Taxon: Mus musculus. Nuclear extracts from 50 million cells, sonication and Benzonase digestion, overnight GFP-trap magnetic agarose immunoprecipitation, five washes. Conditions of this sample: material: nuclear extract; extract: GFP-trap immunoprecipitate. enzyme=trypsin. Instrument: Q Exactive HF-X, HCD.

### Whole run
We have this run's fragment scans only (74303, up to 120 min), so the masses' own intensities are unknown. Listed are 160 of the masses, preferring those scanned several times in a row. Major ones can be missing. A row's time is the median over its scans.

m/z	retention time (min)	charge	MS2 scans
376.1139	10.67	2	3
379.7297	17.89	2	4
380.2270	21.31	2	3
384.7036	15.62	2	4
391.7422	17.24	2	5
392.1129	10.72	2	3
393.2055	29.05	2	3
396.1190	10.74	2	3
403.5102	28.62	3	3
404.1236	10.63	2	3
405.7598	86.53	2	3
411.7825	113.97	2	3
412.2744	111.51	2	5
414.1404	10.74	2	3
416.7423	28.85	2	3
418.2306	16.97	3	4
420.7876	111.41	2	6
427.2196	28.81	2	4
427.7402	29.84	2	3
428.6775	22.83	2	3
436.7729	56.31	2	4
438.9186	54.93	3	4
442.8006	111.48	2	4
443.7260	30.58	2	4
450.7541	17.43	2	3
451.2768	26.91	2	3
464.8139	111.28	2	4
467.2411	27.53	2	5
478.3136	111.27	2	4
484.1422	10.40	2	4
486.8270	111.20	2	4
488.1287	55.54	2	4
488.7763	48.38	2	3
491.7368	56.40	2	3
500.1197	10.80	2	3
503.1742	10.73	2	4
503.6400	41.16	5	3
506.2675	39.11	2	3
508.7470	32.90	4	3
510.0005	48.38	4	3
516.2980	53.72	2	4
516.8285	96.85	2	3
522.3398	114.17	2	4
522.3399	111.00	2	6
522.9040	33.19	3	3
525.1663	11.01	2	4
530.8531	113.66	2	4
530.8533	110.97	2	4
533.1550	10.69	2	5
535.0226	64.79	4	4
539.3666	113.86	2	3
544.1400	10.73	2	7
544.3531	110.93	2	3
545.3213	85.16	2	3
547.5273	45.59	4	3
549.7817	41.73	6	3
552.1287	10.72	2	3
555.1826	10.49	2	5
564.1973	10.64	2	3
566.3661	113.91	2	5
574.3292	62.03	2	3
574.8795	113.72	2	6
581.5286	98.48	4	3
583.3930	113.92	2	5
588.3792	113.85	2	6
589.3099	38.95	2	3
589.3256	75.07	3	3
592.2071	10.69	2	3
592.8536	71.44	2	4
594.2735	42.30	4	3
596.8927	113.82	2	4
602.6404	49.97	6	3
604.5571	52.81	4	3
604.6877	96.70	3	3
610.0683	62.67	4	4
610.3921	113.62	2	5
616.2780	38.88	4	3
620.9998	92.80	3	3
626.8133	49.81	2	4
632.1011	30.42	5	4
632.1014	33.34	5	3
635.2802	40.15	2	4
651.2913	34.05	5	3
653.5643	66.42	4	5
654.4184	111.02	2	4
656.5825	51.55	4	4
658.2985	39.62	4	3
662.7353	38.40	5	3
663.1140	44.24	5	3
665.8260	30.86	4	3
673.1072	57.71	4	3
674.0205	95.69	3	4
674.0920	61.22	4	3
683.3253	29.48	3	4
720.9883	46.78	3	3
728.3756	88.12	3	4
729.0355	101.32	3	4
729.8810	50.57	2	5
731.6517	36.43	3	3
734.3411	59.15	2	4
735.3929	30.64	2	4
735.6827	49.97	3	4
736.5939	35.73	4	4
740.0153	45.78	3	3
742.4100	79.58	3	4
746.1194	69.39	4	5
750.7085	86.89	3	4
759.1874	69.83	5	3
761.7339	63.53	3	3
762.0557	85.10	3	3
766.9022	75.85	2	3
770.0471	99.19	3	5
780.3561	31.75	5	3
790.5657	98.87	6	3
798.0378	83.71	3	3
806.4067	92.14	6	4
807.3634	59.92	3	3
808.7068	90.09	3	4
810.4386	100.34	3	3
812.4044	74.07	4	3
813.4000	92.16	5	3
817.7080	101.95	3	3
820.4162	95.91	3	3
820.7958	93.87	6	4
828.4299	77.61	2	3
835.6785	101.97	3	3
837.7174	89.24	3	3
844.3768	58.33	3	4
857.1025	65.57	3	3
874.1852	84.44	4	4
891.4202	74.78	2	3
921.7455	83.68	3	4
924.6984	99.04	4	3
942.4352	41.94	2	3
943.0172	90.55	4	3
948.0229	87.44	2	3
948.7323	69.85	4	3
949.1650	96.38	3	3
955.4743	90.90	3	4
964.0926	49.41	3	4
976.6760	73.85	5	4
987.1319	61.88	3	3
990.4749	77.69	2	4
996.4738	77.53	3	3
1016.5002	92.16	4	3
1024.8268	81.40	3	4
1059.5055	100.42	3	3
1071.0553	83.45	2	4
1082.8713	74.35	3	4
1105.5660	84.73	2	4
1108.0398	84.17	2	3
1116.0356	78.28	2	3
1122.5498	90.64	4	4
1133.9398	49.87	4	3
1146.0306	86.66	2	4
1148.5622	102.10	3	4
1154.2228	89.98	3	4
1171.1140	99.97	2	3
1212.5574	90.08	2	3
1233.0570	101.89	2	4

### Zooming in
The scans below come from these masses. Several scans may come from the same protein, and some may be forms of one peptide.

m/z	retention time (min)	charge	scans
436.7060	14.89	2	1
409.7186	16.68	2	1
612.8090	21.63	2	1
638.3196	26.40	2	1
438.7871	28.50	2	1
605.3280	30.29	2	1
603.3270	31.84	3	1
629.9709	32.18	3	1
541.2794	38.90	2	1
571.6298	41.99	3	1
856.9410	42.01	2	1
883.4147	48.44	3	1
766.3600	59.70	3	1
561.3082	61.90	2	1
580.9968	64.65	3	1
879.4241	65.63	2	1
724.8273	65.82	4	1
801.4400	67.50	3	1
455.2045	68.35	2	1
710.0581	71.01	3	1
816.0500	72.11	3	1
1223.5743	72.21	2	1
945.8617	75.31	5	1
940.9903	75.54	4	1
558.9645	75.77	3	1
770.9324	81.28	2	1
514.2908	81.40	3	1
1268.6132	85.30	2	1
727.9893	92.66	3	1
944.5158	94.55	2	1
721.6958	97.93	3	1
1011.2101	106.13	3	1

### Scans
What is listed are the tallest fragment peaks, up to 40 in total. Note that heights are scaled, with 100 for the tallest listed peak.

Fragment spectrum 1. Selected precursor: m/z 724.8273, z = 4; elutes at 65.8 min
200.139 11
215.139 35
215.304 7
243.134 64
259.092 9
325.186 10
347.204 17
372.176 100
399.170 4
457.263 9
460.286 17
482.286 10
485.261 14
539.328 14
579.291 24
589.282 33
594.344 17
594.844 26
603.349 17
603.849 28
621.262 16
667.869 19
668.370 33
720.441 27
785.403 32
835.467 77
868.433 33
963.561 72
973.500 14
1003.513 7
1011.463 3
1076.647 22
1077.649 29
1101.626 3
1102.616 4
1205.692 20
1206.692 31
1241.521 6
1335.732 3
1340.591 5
Best hit: RHWDSDLTDDVSESSYFAPVPTEDK (90%)
Peak identities: 399.17 [b6^2]; 589.28 [y5]; 621.26 [b10^2]; 785.40 [y7]; 1003.51 [y9]; 1011.46 [b8]; 1241.52 [b10]; 1340.59 [b11]
Apparently also in the isolation window: IEEIKDFLLTAR, 2+, precursor 724.41. Ions: 243.13 [b2]; 347.20 [y3]; 372.18 [b3]; 460.29 [y4]; 485.26 [b4]; 720.44 [y6]; 835.47 [y7]; 963.56 [y8]; 1076.65 [y9]; 1205.69 [y10]

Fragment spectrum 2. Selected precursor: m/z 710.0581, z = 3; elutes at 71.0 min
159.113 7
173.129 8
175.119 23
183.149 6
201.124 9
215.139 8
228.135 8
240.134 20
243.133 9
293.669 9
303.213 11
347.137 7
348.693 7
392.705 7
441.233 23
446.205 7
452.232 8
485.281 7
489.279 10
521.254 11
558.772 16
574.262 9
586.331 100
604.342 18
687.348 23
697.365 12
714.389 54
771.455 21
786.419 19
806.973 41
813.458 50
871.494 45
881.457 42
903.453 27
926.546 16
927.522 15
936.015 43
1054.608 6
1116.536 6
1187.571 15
Best hit: GSLEEAEAERLLLIATEKR (90%)
Peak identities: 173.13 [internal-SL-CO]; 175.12 [y1]; 201.12 [internal-SL]; 215.14 [internal-LE-CO]; 240.13 [b3-H2O]; 243.13 [internal-LE]; 293.67 [y5-H2O^2]; 303.21 [y2]; 586.33 [y5-H2O]; 604.34 [y5]; 697.37 [b13-H2O^2]; 771.46 [y13^2]; 806.97 [y14^2]; 871.49 [y15^2]; 936.02 [y16^2]

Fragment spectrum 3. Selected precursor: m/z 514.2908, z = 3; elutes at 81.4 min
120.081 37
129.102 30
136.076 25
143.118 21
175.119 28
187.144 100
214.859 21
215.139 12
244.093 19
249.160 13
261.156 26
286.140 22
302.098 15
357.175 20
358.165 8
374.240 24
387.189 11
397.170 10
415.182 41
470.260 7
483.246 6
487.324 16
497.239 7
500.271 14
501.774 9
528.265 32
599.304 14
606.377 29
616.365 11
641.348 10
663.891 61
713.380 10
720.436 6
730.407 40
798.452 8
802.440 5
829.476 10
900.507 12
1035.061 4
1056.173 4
Best hit: IGDEIIAVNELLNK (99%)
Peak identities: 129.10 [y1-H2O]; 143.12 [a2]; 261.16 [y2]; 286.14 [b3]; 302.10 [internal-GDE]; 357.18 [internal-NEL]; 374.24 [y3]; 387.19 [a4]; 397.17 [b4-H2O]; 415.18 [b4]; 470.26 [internal-NELL]; 487.32 [y4]; 500.27 [a5]; 528.27 [b5]; 616.37 [y5]; 641.35 [b6]; 713.38 [y6-NH3]; 730.41 [y6]; 829.48 [y7]; 900.51 [y8]

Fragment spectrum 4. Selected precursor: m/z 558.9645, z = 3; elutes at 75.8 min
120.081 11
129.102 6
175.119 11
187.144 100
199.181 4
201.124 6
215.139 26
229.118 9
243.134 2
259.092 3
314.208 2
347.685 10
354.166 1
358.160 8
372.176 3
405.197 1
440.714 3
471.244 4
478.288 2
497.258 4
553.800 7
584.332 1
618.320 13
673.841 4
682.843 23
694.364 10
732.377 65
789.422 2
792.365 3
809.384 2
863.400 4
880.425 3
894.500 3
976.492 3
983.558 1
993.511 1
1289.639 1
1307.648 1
Best hit: none found

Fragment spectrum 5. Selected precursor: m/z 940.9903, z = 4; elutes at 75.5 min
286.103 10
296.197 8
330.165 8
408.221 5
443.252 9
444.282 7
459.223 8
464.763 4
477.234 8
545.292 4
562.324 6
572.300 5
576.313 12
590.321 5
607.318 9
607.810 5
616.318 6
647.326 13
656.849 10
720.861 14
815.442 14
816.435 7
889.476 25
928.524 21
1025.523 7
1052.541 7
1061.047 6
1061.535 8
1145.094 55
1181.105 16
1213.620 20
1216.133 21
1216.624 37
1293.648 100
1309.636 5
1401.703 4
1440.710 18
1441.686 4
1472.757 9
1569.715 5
Best hit: [Gln->pyro-Glu]-QAKPPAPAAISESVAAPAALLSADRGLNSGSEASATSSVK (60%)
Peak identities: 330.17 [internal-ISE]; 408.22 [b4]; 464.76 [b10^2]; 576.31 [b6]; 607.32 [b13-H2O^2]; 607.81 [b13-NH3^2]; 616.32 [b13^2]; 656.85 [b14-H2O^2]; 815.44 [b9]; 928.52 [b10]; 1025.52 [y21^2]; 1052.54 [y22-NH3^2]; 1061.05 [y22^2]; 1145.09 [y24^2]; 1213.62 [b13-H2O]; 1216.13 [y26^2]; 1472.76 [b16]

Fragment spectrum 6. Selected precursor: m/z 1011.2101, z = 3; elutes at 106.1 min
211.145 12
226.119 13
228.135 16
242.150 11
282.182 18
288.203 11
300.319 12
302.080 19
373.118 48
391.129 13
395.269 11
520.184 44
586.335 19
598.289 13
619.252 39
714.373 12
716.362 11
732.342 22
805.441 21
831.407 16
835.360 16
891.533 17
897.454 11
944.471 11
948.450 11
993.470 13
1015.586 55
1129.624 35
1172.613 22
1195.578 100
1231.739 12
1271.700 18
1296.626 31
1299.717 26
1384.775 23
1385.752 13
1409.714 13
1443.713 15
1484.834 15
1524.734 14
Best hit: APLIPTLNAIVQYLDLTPNQEYLFER (90%)
Peak identities: 226.12 [y3^2]; 282.18 [b3]; 395.27 [b4]; 598.29 [y9^2]; 891.53 [b9]; 1195.58 [y9]; 1231.74 [b12]; 1296.63 [y10]; 1409.71 [y11]; 1524.73 [y12]

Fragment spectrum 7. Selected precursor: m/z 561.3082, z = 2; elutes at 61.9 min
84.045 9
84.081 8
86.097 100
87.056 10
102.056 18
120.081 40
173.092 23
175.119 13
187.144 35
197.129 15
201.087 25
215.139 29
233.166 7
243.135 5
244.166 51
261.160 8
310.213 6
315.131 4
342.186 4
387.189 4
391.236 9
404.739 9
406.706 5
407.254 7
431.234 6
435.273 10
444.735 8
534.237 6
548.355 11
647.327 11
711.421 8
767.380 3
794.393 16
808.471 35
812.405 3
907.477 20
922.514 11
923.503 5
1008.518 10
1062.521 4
Best hit: ITLFLEEEK (99%)
Peak identities: 84.05 [imm. E-H2O]; 84.08 [imm. K-NH3]; 86.10 [imm. L/I]; 102.06 [imm. E]; 120.08 [imm. F]; 187.14 [a2]; 197.13 [b2-H2O]; 215.14 [b2]; 233.17 [internal-LF-CO]; 243.14 [internal-LE]; 261.16 [internal-LF]; 310.21 [b3-H2O]; 387.19 [y3-H2O]; 534.24 [y4]; 647.33 [y5]; 794.39 [y6]; 907.48 [y7]; 1008.52 [y8]

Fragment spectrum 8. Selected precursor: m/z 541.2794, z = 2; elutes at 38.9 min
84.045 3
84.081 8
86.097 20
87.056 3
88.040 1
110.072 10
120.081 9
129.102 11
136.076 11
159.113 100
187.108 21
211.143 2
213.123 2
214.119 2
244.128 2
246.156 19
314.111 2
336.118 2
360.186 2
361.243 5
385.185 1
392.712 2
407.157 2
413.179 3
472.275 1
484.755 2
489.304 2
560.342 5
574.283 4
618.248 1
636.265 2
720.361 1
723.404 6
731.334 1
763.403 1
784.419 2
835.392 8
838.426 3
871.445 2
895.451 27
Best hit: SVGDYAQTLK (99%)
Peak identities: 84.05 [imm. Q-NH3]; 84.08 [imm. K-NH3]; 86.10 [imm. L/I]; 88.04 [imm. D]; 129.10 [y1-H2O]; 136.08 [imm. Y]; 159.11 [a2]; 187.11 [b2]; 244.13 [b3]; 336.12 [internal-GDY]; 361.24 [y3]; 407.16 [internal-GDYA]; 472.28 [y4-NH3]; 489.30 [y4]; 560.34 [y5]; 723.40 [y6]; 838.43 [y7]; 895.45 [y8]

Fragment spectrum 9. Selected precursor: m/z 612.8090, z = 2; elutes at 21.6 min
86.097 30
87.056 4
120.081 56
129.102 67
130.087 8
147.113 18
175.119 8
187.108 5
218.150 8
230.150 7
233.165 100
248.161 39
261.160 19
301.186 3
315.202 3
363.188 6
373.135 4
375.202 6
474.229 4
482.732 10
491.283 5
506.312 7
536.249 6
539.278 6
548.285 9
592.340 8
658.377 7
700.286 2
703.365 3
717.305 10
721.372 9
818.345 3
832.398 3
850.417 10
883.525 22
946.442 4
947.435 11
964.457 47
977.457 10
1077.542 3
Best hit: FINEETKDTK (99%)
Peak identities: 86.10 [imm. L/I]; 87.06 [imm. N]; 120.08 [imm. F]; 129.10 [y1-H2O]; 130.09 [y1-NH3]; 147.11 [y1]; 230.15 [y2-H2O]; 233.17 [a2]; 248.16 [y2]; 261.16 [b2]; 363.19 [y3]; 373.14 [internal-NEE]; 375.20 [b3]; 482.73 [y8^2]; 491.28 [y4]; 539.28 [y9^2]; 703.37 [y6-H2O]; 717.31 [b6-NH3]; 721.37 [y6]; 832.40 [y7-H2O]; 850.42 [y7]; 946.44 [y8-H2O]; 947.44 [y8-NH3]; 964.46 [y8]; 977.46 [b8]; 1077.54 [y9]

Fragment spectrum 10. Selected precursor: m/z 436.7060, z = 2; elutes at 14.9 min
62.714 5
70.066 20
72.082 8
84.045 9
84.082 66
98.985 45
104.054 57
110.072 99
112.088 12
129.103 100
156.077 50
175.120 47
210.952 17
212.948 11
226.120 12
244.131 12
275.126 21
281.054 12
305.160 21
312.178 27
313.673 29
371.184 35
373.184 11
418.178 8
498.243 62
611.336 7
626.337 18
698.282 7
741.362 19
Best hit: MDKGEHR (99%)
Peak identities: 84.05 [imm. E-H2O]; 84.08 [imm. K-NH3]; 104.05 [imm. M]; 110.07 [imm. H]; 112.09 [imm. R-NH3]; 175.12 [y1]; 244.13 [internal-DK]; 305.16 [y5-NH3^2]; 312.18 [y2]; 313.67 [y5^2]; 371.18 [y6^2]; 498.24 [y4]; 626.34 [y5]; 698.28 [b6]; 741.36 [y6]

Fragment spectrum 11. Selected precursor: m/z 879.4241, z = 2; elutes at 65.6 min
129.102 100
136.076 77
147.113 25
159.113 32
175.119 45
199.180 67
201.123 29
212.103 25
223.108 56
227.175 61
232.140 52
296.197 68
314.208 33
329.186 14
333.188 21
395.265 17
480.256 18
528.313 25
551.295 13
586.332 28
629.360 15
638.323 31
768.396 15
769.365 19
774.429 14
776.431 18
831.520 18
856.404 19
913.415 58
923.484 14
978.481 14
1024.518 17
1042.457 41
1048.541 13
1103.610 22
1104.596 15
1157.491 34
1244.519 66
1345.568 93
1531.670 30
Best hit: LLSVTSDEGSMSAFTGR (99%)
Peak identities: 175.12 [y1]; 199.18 [a2]; 201.12 [internal-LS]; 227.18 [b2]; 232.14 [y2]; 296.20 [b3-H2O]; 314.21 [b3]; 333.19 [y3]; 395.27 [b4-H2O]; 480.26 [y4]; 551.30 [y5]; 638.32 [y6]; 769.37 [y7]; 856.40 [y8]; 913.42 [y9]; 1042.46 [y10]; 1157.49 [y11]; 1244.52 [y12]; 1345.57 [y13]; 1531.67 [y15]

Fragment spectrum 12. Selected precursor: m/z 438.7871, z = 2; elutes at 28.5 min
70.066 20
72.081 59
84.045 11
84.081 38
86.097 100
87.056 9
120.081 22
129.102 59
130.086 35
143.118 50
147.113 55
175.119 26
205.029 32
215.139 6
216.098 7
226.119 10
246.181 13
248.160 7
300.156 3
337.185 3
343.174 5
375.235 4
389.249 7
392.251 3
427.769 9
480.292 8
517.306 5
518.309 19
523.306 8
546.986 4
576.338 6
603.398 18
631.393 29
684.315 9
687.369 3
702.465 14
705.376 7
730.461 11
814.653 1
Best hit: KFIKNVK (45%); VVRYLVK (15%); KFLVNKK (5%)
Peak identities, assuming the first: 72.08 [imm. V]; 84.08 [imm. K-NH3]; 86.10 [imm. L/I]; 87.06 [imm. N]; 120.08 [imm. F]; 129.10 [y1-H2O]; 130.09 [y1-NH3]; 147.11 [y1]; 246.18 [y2]; 603.40 [a5]; 631.39 [b5]; 702.47 [a6]; 730.46 [b6]

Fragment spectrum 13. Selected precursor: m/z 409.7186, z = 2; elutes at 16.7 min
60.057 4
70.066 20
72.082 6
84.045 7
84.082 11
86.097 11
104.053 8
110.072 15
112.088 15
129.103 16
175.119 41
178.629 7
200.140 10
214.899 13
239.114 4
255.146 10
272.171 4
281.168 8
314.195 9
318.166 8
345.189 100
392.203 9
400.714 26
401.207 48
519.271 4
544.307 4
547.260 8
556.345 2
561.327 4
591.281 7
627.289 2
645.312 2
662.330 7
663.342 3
Best hit: RASTMPR (95%)
Peak identities: 70.07 [imm. P]; 104.05 [imm. M]; 112.09 [imm. R-NH3]; 175.12 [y1]; 255.15 [y2-NH3]; 272.17 [y2]; 400.71 [parent-H2O^2]; 401.21 [parent-NH3^2]; 519.27 [a5]; 547.26 [b5]; 591.28 [y5]; 627.29 [b6-NH3]; 645.31 [y6-NH3]; 662.33 [y6]

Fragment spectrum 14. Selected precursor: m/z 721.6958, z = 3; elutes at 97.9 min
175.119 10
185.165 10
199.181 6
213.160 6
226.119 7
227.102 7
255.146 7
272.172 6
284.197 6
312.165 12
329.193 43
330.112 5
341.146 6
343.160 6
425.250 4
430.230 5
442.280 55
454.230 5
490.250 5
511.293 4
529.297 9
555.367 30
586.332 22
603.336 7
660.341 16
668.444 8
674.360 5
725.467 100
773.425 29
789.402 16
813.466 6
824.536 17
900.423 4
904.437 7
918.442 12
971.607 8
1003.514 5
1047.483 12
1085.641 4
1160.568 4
Best hit: VINDIFSDVLEEGELDVEK (90%)
Peak identities: 185.17 [a2]; 213.16 [b2]; 490.25 [y4]; 603.34 [y5]; 900.42 [y8-H2O]; 904.44 [b8]; 918.44 [y8]; 1003.51 [b9]; 1047.48 [y9]; 1160.57 [y10]

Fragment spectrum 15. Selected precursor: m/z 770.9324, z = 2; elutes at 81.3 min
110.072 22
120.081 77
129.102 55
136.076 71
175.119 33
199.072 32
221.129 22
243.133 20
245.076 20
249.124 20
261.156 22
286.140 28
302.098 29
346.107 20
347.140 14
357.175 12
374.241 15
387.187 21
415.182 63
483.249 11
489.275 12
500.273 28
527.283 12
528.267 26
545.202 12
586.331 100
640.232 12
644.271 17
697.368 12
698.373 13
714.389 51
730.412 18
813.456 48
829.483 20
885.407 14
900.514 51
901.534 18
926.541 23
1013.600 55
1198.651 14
The same neutral mass as scan 3, at another charge and at about the same time. Shared peaks include scan 3's b3, b4, b5, y2, y3, y6, y7 and y8.
Best hit: IGDEIIAVNELLNK (99%)
Peak identities: 129.10 [y1-H2O]; 261.16 [y2]; 286.14 [b3]; 302.10 [internal-GDE]; 357.18 [internal-NEL]; 374.24 [y3]; 387.19 [a4]; 415.18 [b4]; 500.27 [a5]; 528.27 [b5]; 714.39 [y13^2]; 730.41 [y6]; 829.48 [y7]; 900.51 [y8]; 1013.60 [y9]

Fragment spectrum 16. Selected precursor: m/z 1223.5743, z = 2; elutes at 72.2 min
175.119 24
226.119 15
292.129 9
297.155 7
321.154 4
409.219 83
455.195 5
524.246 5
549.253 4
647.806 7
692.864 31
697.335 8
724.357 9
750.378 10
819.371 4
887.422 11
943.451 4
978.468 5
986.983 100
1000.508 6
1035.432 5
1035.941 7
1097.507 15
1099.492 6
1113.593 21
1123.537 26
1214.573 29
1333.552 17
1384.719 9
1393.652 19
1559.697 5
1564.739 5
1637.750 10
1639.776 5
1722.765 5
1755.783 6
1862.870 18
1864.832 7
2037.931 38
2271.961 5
Best hit: AESADSLGSEDRDLLYSIDAYR (99%)
Peak identities: 175.12 [y1]; 321.15 [y2-NH3]; 409.22 [y3]; 524.25 [y4]; 692.86 [y11^2]; 724.36 [y6]; 750.38 [y12^2]; 887.42 [y7]; 978.47 [y17-NH3^2]; 986.98 [y17^2]; 1000.51 [y8]; 1113.59 [y9]; 1123.54 [y20^2]; 1214.57 [parent-H2O^2]; 1333.55 [b13]; 1384.72 [y11]; 1722.77 [b16]; 2037.93 [b19]

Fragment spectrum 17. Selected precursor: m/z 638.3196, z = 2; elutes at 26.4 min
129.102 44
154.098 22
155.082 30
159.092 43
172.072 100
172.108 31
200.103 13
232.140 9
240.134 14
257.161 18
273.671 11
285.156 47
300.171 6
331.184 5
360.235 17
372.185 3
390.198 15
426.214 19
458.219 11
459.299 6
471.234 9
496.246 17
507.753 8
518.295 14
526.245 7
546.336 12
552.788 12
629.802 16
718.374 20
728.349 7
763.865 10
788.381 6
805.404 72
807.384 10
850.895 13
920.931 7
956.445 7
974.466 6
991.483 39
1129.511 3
Best hit: GNLWSAEKNEK (99%)
Peak identities: 129.10 [y1-H2O]; 159.09 [imm. W]; 172.07 [b2]; 257.16 [a3]; 285.16 [b3]; 300.17 [internal-LW]; 372.19 [y3-H2O]; 390.20 [y3]; 471.23 [b4]; 496.25 [y8^2]; 518.30 [y4]; 552.79 [y9^2]; 629.80 [parent-NH3^2]; 718.37 [y6]; 788.38 [y7-NH3]; 805.40 [y7]; 974.47 [y8-NH3]; 991.48 [y8]

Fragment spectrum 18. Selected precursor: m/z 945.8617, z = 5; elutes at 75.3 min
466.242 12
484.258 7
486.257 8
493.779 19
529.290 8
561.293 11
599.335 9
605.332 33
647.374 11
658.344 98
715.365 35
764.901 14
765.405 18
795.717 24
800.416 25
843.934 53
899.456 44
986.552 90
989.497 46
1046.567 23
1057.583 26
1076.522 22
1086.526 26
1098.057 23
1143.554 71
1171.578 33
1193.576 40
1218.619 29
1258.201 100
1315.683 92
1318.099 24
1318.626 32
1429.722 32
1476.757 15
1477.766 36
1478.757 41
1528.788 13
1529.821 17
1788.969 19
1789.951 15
Best hit: TFTSQHFVQTPNKPDVTNENVFCIYQSAVNPPHYELIYQR (90%)
Peak identities: 466.24 [y3]; 561.29 [y8^2]; 658.34 [y10^2]; 715.37 [y11^2]; 764.90 [y12^2]; 765.41 [y12^2 isotope]; 795.72 [b21^3]; 800.42 [y13^2]; 843.93 [y14^2]; 899.46 [y15-NH3^2]; 989.50 [y16^2]; 1076.52 [b9]; 1086.53 [b19^2]; 1143.55 [b20^2]; 1218.62 [y9]; 1315.68 [y10]; 1318.10 [b23^2]; 1429.72 [y11]; 1528.79 [y12]

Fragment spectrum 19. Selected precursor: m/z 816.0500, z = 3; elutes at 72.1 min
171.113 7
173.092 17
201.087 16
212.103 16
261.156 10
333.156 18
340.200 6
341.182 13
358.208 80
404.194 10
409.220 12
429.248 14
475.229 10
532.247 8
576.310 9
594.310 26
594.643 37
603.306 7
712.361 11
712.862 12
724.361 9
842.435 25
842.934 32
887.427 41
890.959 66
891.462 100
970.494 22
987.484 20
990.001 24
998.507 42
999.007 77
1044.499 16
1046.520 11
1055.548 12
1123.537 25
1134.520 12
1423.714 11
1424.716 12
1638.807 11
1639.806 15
The same neutral mass as scan 16, at another charge and at about the same time. Shared peaks include scan 16's y3, y6, y7 and y20^2.
Best hit: AESADSLGSEDRDLLYSIDAYR (60%)
Peak identities: 173.09 [a2]; 201.09 [b2]; 409.22 [y3]; 724.36 [y6]; 887.43 [y7]; 1044.50 [y18^2]; 1123.54 [y20^2]

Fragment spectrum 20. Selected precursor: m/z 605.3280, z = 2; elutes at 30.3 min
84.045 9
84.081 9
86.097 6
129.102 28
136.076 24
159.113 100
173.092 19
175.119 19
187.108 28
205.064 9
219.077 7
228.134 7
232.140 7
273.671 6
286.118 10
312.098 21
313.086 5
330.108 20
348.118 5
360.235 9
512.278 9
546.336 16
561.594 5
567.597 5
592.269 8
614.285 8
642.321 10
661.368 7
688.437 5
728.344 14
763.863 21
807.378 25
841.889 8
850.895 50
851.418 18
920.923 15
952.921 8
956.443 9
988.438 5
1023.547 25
Against scan 8, the neutral mass is about 128.10 Da heavier. Recurring here: scan 8's b2. Moved by the same mass: that scan's y5 to 688.44 (y6 here), y8 to 1023.55 (y9 here).
Best hit: SVGDYAQTLKK (60%)
Peak identities: 84.05 [imm. Q-NH3]; 84.08 [imm. K-NH3]; 86.10 [imm. L/I]; 129.10 [y1-H2O]; 136.08 [imm. Y]; 159.11 [a2]; 187.11 [b2]; 512.28 [y9^2]; 688.44 [y6]; 1023.55 [y9]

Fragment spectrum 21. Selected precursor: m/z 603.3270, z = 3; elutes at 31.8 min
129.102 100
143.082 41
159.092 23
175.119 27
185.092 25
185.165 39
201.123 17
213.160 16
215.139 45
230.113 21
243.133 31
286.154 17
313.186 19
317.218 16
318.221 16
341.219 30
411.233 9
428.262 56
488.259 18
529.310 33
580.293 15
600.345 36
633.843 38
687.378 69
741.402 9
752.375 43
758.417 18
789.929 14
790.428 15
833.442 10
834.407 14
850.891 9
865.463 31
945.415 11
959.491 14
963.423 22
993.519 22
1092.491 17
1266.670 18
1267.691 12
Best hit: AASPSKPPISNASATPVGR (99%)
Peak identities: 143.08 [b2]; 175.12 [y1]; 230.11 [b3]; 313.19 [internal-PSK]; 411.23 [y4-NH3]; 428.26 [y4]; 529.31 [y5]; 600.35 [y6]; 633.84 [y13^2]; 687.38 [y7]; 741.40 [y15^2]; 758.42 [y8]; 789.93 [y16^2]; 790.43 [y16^2 isotope]; 833.44 [y17^2]; 959.49 [y10]; 1266.67 [y13]
Apparently also in the isolation window: VIQIATSSSTAK, 2+, precursor 603.34. Ions: 213.16 [b2]; 341.22 [b3]; 580.29 [y6]; 752.38 [y8]; 865.46 [y9]; 993.52 [y10]

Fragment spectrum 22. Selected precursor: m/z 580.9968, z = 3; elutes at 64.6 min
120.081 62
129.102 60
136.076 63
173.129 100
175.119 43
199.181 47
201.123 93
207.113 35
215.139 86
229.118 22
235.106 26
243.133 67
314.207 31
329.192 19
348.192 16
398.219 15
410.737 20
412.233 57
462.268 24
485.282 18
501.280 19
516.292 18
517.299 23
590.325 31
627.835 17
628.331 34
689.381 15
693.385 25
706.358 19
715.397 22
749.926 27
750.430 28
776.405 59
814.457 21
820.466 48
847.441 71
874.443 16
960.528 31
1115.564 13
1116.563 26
Best hit: LELLQQEIKELQEK (90%)
Peak identities: 129.10 [y1-H2O]; 215.14 [a2]; 243.13 [b2]; 517.30 [y4]; 627.84 [y10-H2O^2]; 628.33 [y5-H2O]; 693.39 [y11^2]; 749.93 [y12^2]; 750.43 [y12^2 isotope]; 814.46 [y13^2]

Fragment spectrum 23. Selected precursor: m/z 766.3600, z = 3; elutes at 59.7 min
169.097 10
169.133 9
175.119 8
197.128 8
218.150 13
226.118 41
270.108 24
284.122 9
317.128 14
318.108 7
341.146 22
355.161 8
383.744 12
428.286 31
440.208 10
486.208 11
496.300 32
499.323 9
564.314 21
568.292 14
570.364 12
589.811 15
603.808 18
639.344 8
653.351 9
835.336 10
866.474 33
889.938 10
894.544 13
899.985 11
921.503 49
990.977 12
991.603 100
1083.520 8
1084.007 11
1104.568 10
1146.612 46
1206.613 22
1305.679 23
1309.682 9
Best hit: MGQSDFGAGHYPQPSATFSLAK (90%)
Peak identities: 218.15 [y2]; 317.13 [b3]; 889.94 [y17^2]; 921.50 [y9]; 990.98 [y19^2]; 1083.52 [y21^2]; 1146.61 [y11]; 1309.68 [y12]
Apparently also in the isolation window: APADLGKGGVPGDAVPGAPVAAPLAK, 3+, precursor 766.09. Ions: 169.10 [b2]; 355.16 [b4]; 428.29 [y4]; 499.32 [y5]; 570.36 [y6]; 866.47 [b10]; 894.54 [y10]; 1206.61 [b14]; 1305.68 [b15]

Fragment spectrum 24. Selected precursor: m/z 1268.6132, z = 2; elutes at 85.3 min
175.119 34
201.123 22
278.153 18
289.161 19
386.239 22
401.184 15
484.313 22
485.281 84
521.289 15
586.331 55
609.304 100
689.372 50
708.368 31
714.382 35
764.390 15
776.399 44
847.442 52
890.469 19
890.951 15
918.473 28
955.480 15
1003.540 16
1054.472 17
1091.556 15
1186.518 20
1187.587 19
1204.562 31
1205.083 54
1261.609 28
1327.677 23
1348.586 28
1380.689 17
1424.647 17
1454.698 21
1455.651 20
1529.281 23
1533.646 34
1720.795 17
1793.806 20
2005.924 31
Best hit: IIKEMQFITMDEFSDVPAYMK (90%)
Peak identities: 278.15 [y2]; 484.31 [b4]; 609.30 [y5]; 708.37 [y6]; 890.47 [b7]; 1533.65 [y13]; 1793.81 [y15]

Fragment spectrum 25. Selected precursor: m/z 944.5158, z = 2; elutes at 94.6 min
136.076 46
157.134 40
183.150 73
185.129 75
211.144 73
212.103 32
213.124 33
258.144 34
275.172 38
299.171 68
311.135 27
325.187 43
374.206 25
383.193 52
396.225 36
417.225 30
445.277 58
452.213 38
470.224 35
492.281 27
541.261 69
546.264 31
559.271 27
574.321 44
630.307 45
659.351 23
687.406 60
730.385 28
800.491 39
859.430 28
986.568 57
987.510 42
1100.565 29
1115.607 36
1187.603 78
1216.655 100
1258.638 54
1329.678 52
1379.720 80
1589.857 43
Best hit: LANPLYTEWILEAVQK (99%)
Peak identities: 136.08 [imm. Y]; 157.13 [a2]; 183.15 [internal-PL-CO]; 185.13 [b2]; 211.14 [internal-PL]; 212.10 [internal-NP]; 258.14 [y2-NH3]; 275.17 [y2]; 299.17 [b3]; 325.19 [internal-NPL]; 374.21 [internal-PLY]; 396.23 [b4]; 445.28 [y4]; 492.28 [b5-NH3]; 574.32 [y5]; 687.41 [y6]; 800.49 [y7]; 986.57 [y8]; 1115.61 [y9]; 1216.66 [y10]; 1379.72 [y11]; 1589.86 [y13]

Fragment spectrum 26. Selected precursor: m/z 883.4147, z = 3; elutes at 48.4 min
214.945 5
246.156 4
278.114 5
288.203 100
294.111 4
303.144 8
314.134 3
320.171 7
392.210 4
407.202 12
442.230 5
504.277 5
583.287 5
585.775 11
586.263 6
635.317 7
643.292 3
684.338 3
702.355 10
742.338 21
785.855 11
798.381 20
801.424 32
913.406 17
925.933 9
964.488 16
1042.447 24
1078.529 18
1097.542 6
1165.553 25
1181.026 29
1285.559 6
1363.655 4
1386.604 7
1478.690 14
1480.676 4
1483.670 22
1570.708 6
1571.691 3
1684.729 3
Best hit: YRSPPTVYNSPTDKEDYMTDLR (99%)
Peak identities: 278.11 [internal-YN]; 288.20 [y2]; 303.14 [b2-NH3]; 314.13 [internal-PTD]; 320.17 [b2]; 392.21 [b7-H2O^2]; 407.20 [b3]; 442.23 [internal-PTDK]; 504.28 [y4]; 583.29 [b10^2]; 585.78 [y9^2]; 635.32 [y5]; 643.29 [y10^2]; 684.34 [b6-H2O]; 702.36 [b6]; 742.34 [y12^2]; 785.86 [y13^2]; 798.38 [y6]; 801.42 [b7]; 913.41 [y7]; 925.93 [b16^2]; 964.49 [b8]; 1042.45 [y8]; 1078.53 [b9]; 1165.55 [b10]; 1181.03 [b20^2]; 1285.56 [y10]; 1363.66 [b12]; 1478.69 [b13]; 1483.67 [y12]; 1570.71 [y13]

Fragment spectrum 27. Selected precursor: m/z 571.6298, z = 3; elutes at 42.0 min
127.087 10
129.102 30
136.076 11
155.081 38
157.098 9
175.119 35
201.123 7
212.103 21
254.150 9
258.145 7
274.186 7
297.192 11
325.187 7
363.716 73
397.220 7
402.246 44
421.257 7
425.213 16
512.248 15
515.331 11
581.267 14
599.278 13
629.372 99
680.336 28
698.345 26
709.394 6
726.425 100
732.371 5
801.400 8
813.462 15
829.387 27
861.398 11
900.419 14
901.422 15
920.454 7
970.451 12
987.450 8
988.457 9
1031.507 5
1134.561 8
Best hit: SSLHSSVMASPGGLGAVR (99%)
Peak identities: 127.09 [internal-PG-CO]; 155.08 [internal-PG]; 175.12 [y1]; 201.12 [internal-SL]; 212.10 [internal-PGG]; 274.19 [y2]; 325.19 [internal-PGGL]; 363.72 [y8^2]; 397.22 [a4]; 402.25 [y4]; 425.21 [b4]; 512.25 [b5]; 515.33 [y5]; 581.27 [b6-H2O]; 599.28 [b6]; 629.37 [y7]; 680.34 [b7-H2O]; 698.35 [b7]; 709.39 [y8-NH3]; 726.43 [y8]; 813.46 [y9]; 829.39 [b8]; 900.42 [b9]; 901.42 [b9 isotope]; 987.45 [b10]; 988.46 [b10 isotope]

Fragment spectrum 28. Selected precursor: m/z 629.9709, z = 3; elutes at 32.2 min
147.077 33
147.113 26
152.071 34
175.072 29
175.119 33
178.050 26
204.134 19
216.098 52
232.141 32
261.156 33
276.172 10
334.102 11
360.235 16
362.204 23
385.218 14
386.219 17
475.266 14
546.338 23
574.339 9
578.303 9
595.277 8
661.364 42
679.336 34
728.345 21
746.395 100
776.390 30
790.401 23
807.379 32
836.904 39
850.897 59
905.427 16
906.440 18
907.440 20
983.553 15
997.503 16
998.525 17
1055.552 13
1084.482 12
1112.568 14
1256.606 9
Best hit: SQSDLTGTTNHPAFQQR (90%)
Peak identities: 175.12 [y1]; 216.10 [b2]; 578.30 [y4]; 679.34 [y12^2]; 746.40 [y6]; 836.90 [y15^2]; 997.50 [y8]; 1256.61 [y11]

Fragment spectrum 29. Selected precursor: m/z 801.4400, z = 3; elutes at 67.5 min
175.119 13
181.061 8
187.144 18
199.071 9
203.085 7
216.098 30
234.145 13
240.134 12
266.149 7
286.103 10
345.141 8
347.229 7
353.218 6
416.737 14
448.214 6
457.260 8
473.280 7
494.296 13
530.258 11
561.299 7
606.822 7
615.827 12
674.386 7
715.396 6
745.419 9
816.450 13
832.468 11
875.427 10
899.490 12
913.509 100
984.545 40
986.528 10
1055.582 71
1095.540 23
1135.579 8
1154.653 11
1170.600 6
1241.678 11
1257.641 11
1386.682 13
Best hit: QAKPPAPAAISESVAAPAALLSADR (99%)
Peak identities: 175.12 [y1]; 216.10 [y4-NH3^2]; 240.13 [internal-APA]; 266.15 [internal-PPA]; 353.22 [internal-PAAI]; 416.74 [b9^2]; 448.21 [y4]; 457.26 [y9^2]; 473.28 [b10^2]; 561.30 [y5]; 615.83 [b13-H2O^2]; 674.39 [y6]; 745.42 [y7]; 816.45 [y8]; 832.47 [b9]; 913.51 [y9]; 984.55 [y10]; 1055.58 [y11]; 1154.65 [y12]; 1241.68 [y13]

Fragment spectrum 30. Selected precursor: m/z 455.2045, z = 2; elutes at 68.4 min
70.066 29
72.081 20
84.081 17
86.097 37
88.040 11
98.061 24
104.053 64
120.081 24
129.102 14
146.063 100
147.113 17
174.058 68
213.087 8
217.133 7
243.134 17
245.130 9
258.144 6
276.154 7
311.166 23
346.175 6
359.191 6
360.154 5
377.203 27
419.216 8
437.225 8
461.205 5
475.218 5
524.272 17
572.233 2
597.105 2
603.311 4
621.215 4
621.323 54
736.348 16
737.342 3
Best hit: [Acetyl]-MDPFTEK (99%)
Peak identities: 70.07 [imm. P]; 84.08 [imm. K-NH3]; 88.04 [imm. D]; 104.05 [imm. M]; 120.08 [imm. F]; 129.10 [y1-H2O]; 146.06 [a1]; 147.11 [y1]; 174.06 [b1]; 213.09 [internal-DP]; 217.13 [internal-PF-CO]; 245.13 [internal-PF]; 258.14 [y2-H2O]; 276.15 [y2]; 311.17 [y5^2]; 346.18 [internal-PFT]; 359.19 [y3-H2O]; 360.15 [internal-DPF]; 377.20 [y3]; 461.21 [internal-DPFT]; 475.22 [internal-PFTE]; 524.27 [y4]; 603.31 [y5-H2O]; 621.32 [y5]; 736.35 [y6]

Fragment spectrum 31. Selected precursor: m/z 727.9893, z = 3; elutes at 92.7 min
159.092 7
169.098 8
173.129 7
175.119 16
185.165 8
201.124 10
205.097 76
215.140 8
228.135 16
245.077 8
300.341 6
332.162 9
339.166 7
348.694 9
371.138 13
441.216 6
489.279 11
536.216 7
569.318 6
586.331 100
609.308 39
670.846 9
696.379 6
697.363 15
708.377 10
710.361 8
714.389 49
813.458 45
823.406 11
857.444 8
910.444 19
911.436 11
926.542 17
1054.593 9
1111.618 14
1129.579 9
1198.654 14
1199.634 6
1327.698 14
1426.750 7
Relative to scan 24, the neutral mass is about 354.27 Da lighter. Recurring here: scan 24's y5 and y6. Moved by the same mass: that scan's b7 to 536.22 (b4 here).
Best hit: EMQFITMDEFSDVPAYMK (90%)
Peak identities: 371.14 [b3-H2O]; 441.22 [y3]; 536.22 [b4]; 609.31 [y5]; 708.38 [y6]; 823.41 [y7]; 910.44 [y8]

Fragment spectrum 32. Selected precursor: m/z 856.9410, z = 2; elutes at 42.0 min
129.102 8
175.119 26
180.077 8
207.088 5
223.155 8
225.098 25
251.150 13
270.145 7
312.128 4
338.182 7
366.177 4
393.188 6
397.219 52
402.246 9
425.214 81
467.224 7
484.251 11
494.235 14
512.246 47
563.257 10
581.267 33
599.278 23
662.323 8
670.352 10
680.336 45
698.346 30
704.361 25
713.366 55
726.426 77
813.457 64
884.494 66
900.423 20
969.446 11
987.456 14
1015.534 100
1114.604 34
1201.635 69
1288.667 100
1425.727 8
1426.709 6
Same neutral mass as scan 27, in a different charge state and at about the same time. Recurring here: scan 27's b6, b7, b9, b10, y1, y4, y8 and y9.
Best hit: SSLHSSVMASPGGLGAVR (99%)
Peak identities: 175.12 [y1]; 207.09 [internal-HS-H2O]; 223.16 [internal-LH-CO]; 225.10 [internal-HS]; 251.15 [internal-LH]; 270.15 [b3-H2O]; 312.13 [internal-HSS]; 338.18 [internal-SLH]; 397.22 [a4]; 402.25 [y4]; 425.21 [b4]; 484.25 [a5]; 494.24 [b10^2]; 512.25 [b5]; 581.27 [b6-H2O]; 599.28 [b6]; 670.35 [a7]; 680.34 [b7-H2O]; 698.35 [b7]; 704.36 [y15-H2O^2]; 713.37 [y15^2]; 726.43 [y8]; 813.46 [y9]; 884.49 [y10]; 900.42 [b9]; 969.45 [b10-H2O]; 987.46 [b10]; 1015.53 [y11]; 1114.60 [y12]; 1201.64 [y13]; 1288.67 [y14]; 1425.73 [y15]

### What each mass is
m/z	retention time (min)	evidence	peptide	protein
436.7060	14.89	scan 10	MDKGEHR	Ewsr1
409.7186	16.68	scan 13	RASTMPR	Rbm22
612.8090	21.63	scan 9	FINEETKDTK	Ska1
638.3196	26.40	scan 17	GNLWSAEKNEK	Anln
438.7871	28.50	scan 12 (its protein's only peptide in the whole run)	KFIKNVK (only a guess)	Snx19, if the peptide is right (rests on one peptide)
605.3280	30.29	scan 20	SVGDYAQTLKK (uncertain)	Tmem209, if the peptide is right
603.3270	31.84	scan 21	AASPSKPPISNASATPVGR	Anln
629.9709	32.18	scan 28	SQSDLTGTTNHPAFQQR	Kat6b
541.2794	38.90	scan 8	SVGDYAQTLK	Tmem209
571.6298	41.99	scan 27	SSLHSSVMASPGGLGAVR	Anln
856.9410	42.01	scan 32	SSLHSSVMASPGGLGAVR	Anln
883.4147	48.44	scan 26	YRSPPTVYNSPTDKEDYMTDLR	Tmem209
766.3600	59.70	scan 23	MGQSDFGAGHYPQPSATFSLAK	Kat6b
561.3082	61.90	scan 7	ITLFLEEEK	Anln
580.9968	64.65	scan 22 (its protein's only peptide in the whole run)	LELLQQEIKELQEK	Mis12 (rests on one peptide)
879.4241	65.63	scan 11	LLSVTSDEGSMSAFTGR	Kat6b
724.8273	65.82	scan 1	RHWDSDLTDDVSESSYFAPVPTEDK	Anln
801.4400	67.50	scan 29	QAKPPAPAAISESVAAPAALLSADR	Anln
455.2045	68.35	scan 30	[Acetyl]-MDPFTEK	Anln
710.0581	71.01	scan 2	GSLEEAEAERLLLIATEKR	Anln
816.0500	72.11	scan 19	AESADSLGSEDRDLLYSIDAYR (uncertain)	Anln, if the peptide is right
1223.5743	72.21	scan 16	AESADSLGSEDRDLLYSIDAYR	Anln
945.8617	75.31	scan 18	TFTSQHFVQTPNKPDVTNENVFCIYQSAVNPPHYELIYQR	Tmem209
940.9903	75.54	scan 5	[Gln->pyro-Glu]-QAKPPAPAAISESVAAPAALLSADRGLNSGSEASATSSVK (uncertain)	Anln, if the peptide is right
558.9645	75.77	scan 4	unlabelled	-
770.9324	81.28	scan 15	IGDEIIAVNELLNK	Ska1
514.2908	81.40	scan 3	IGDEIIAVNELLNK	Ska1
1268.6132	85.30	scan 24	IIKEMQFITMDEFSDVPAYMK	Ska1
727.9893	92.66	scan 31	EMQFITMDEFSDVPAYMK	Ska1
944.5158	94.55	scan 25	LANPLYTEWILEAVQK	Kat6b
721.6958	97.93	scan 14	VINDIFSDVLEEGELDVEK	Anln
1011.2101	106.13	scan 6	APLIPTLNAIVQYLDLTPNQEYLFER	Tmem209

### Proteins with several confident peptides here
- Scans 1, 2, 7, 14, 16, 17, 21, 27, 29, 30 and 32: 10 peptides of Anillin (Anln, Q8K298). These scans cover residues 1-7, 103-127, 153-196, 440-450, 517-525, 559-577, 651-672, 747-765 and 915-932 of its 1121 residues. Scans 5 and 19 may belong here too.
- Scans 3, 9, 15, 24 and 31: 4 peptides of SKA complex subunit 1 (Ska1, Q9CPV1). These scans cover residues 41-54, 132-152 and 196-205 of its 254 residues.
- Scans 6, 8, 18 and 26: 4 peptides of Transmembrane protein 209 (Tmem209, Q8BRG8). These scans cover residues 219-240, 278-287, 388-413 and 473-512 of its 561 residues. Scan 20 may belong here too.
- Scans 11, 23, 25 and 28: 4 peptides of Histone acetyltransferase KAT6B (Kat6b, Q8BRB7). These scans cover residues 4-19, 136-152, 354-370 and 1597-1618 of its 1872 residues.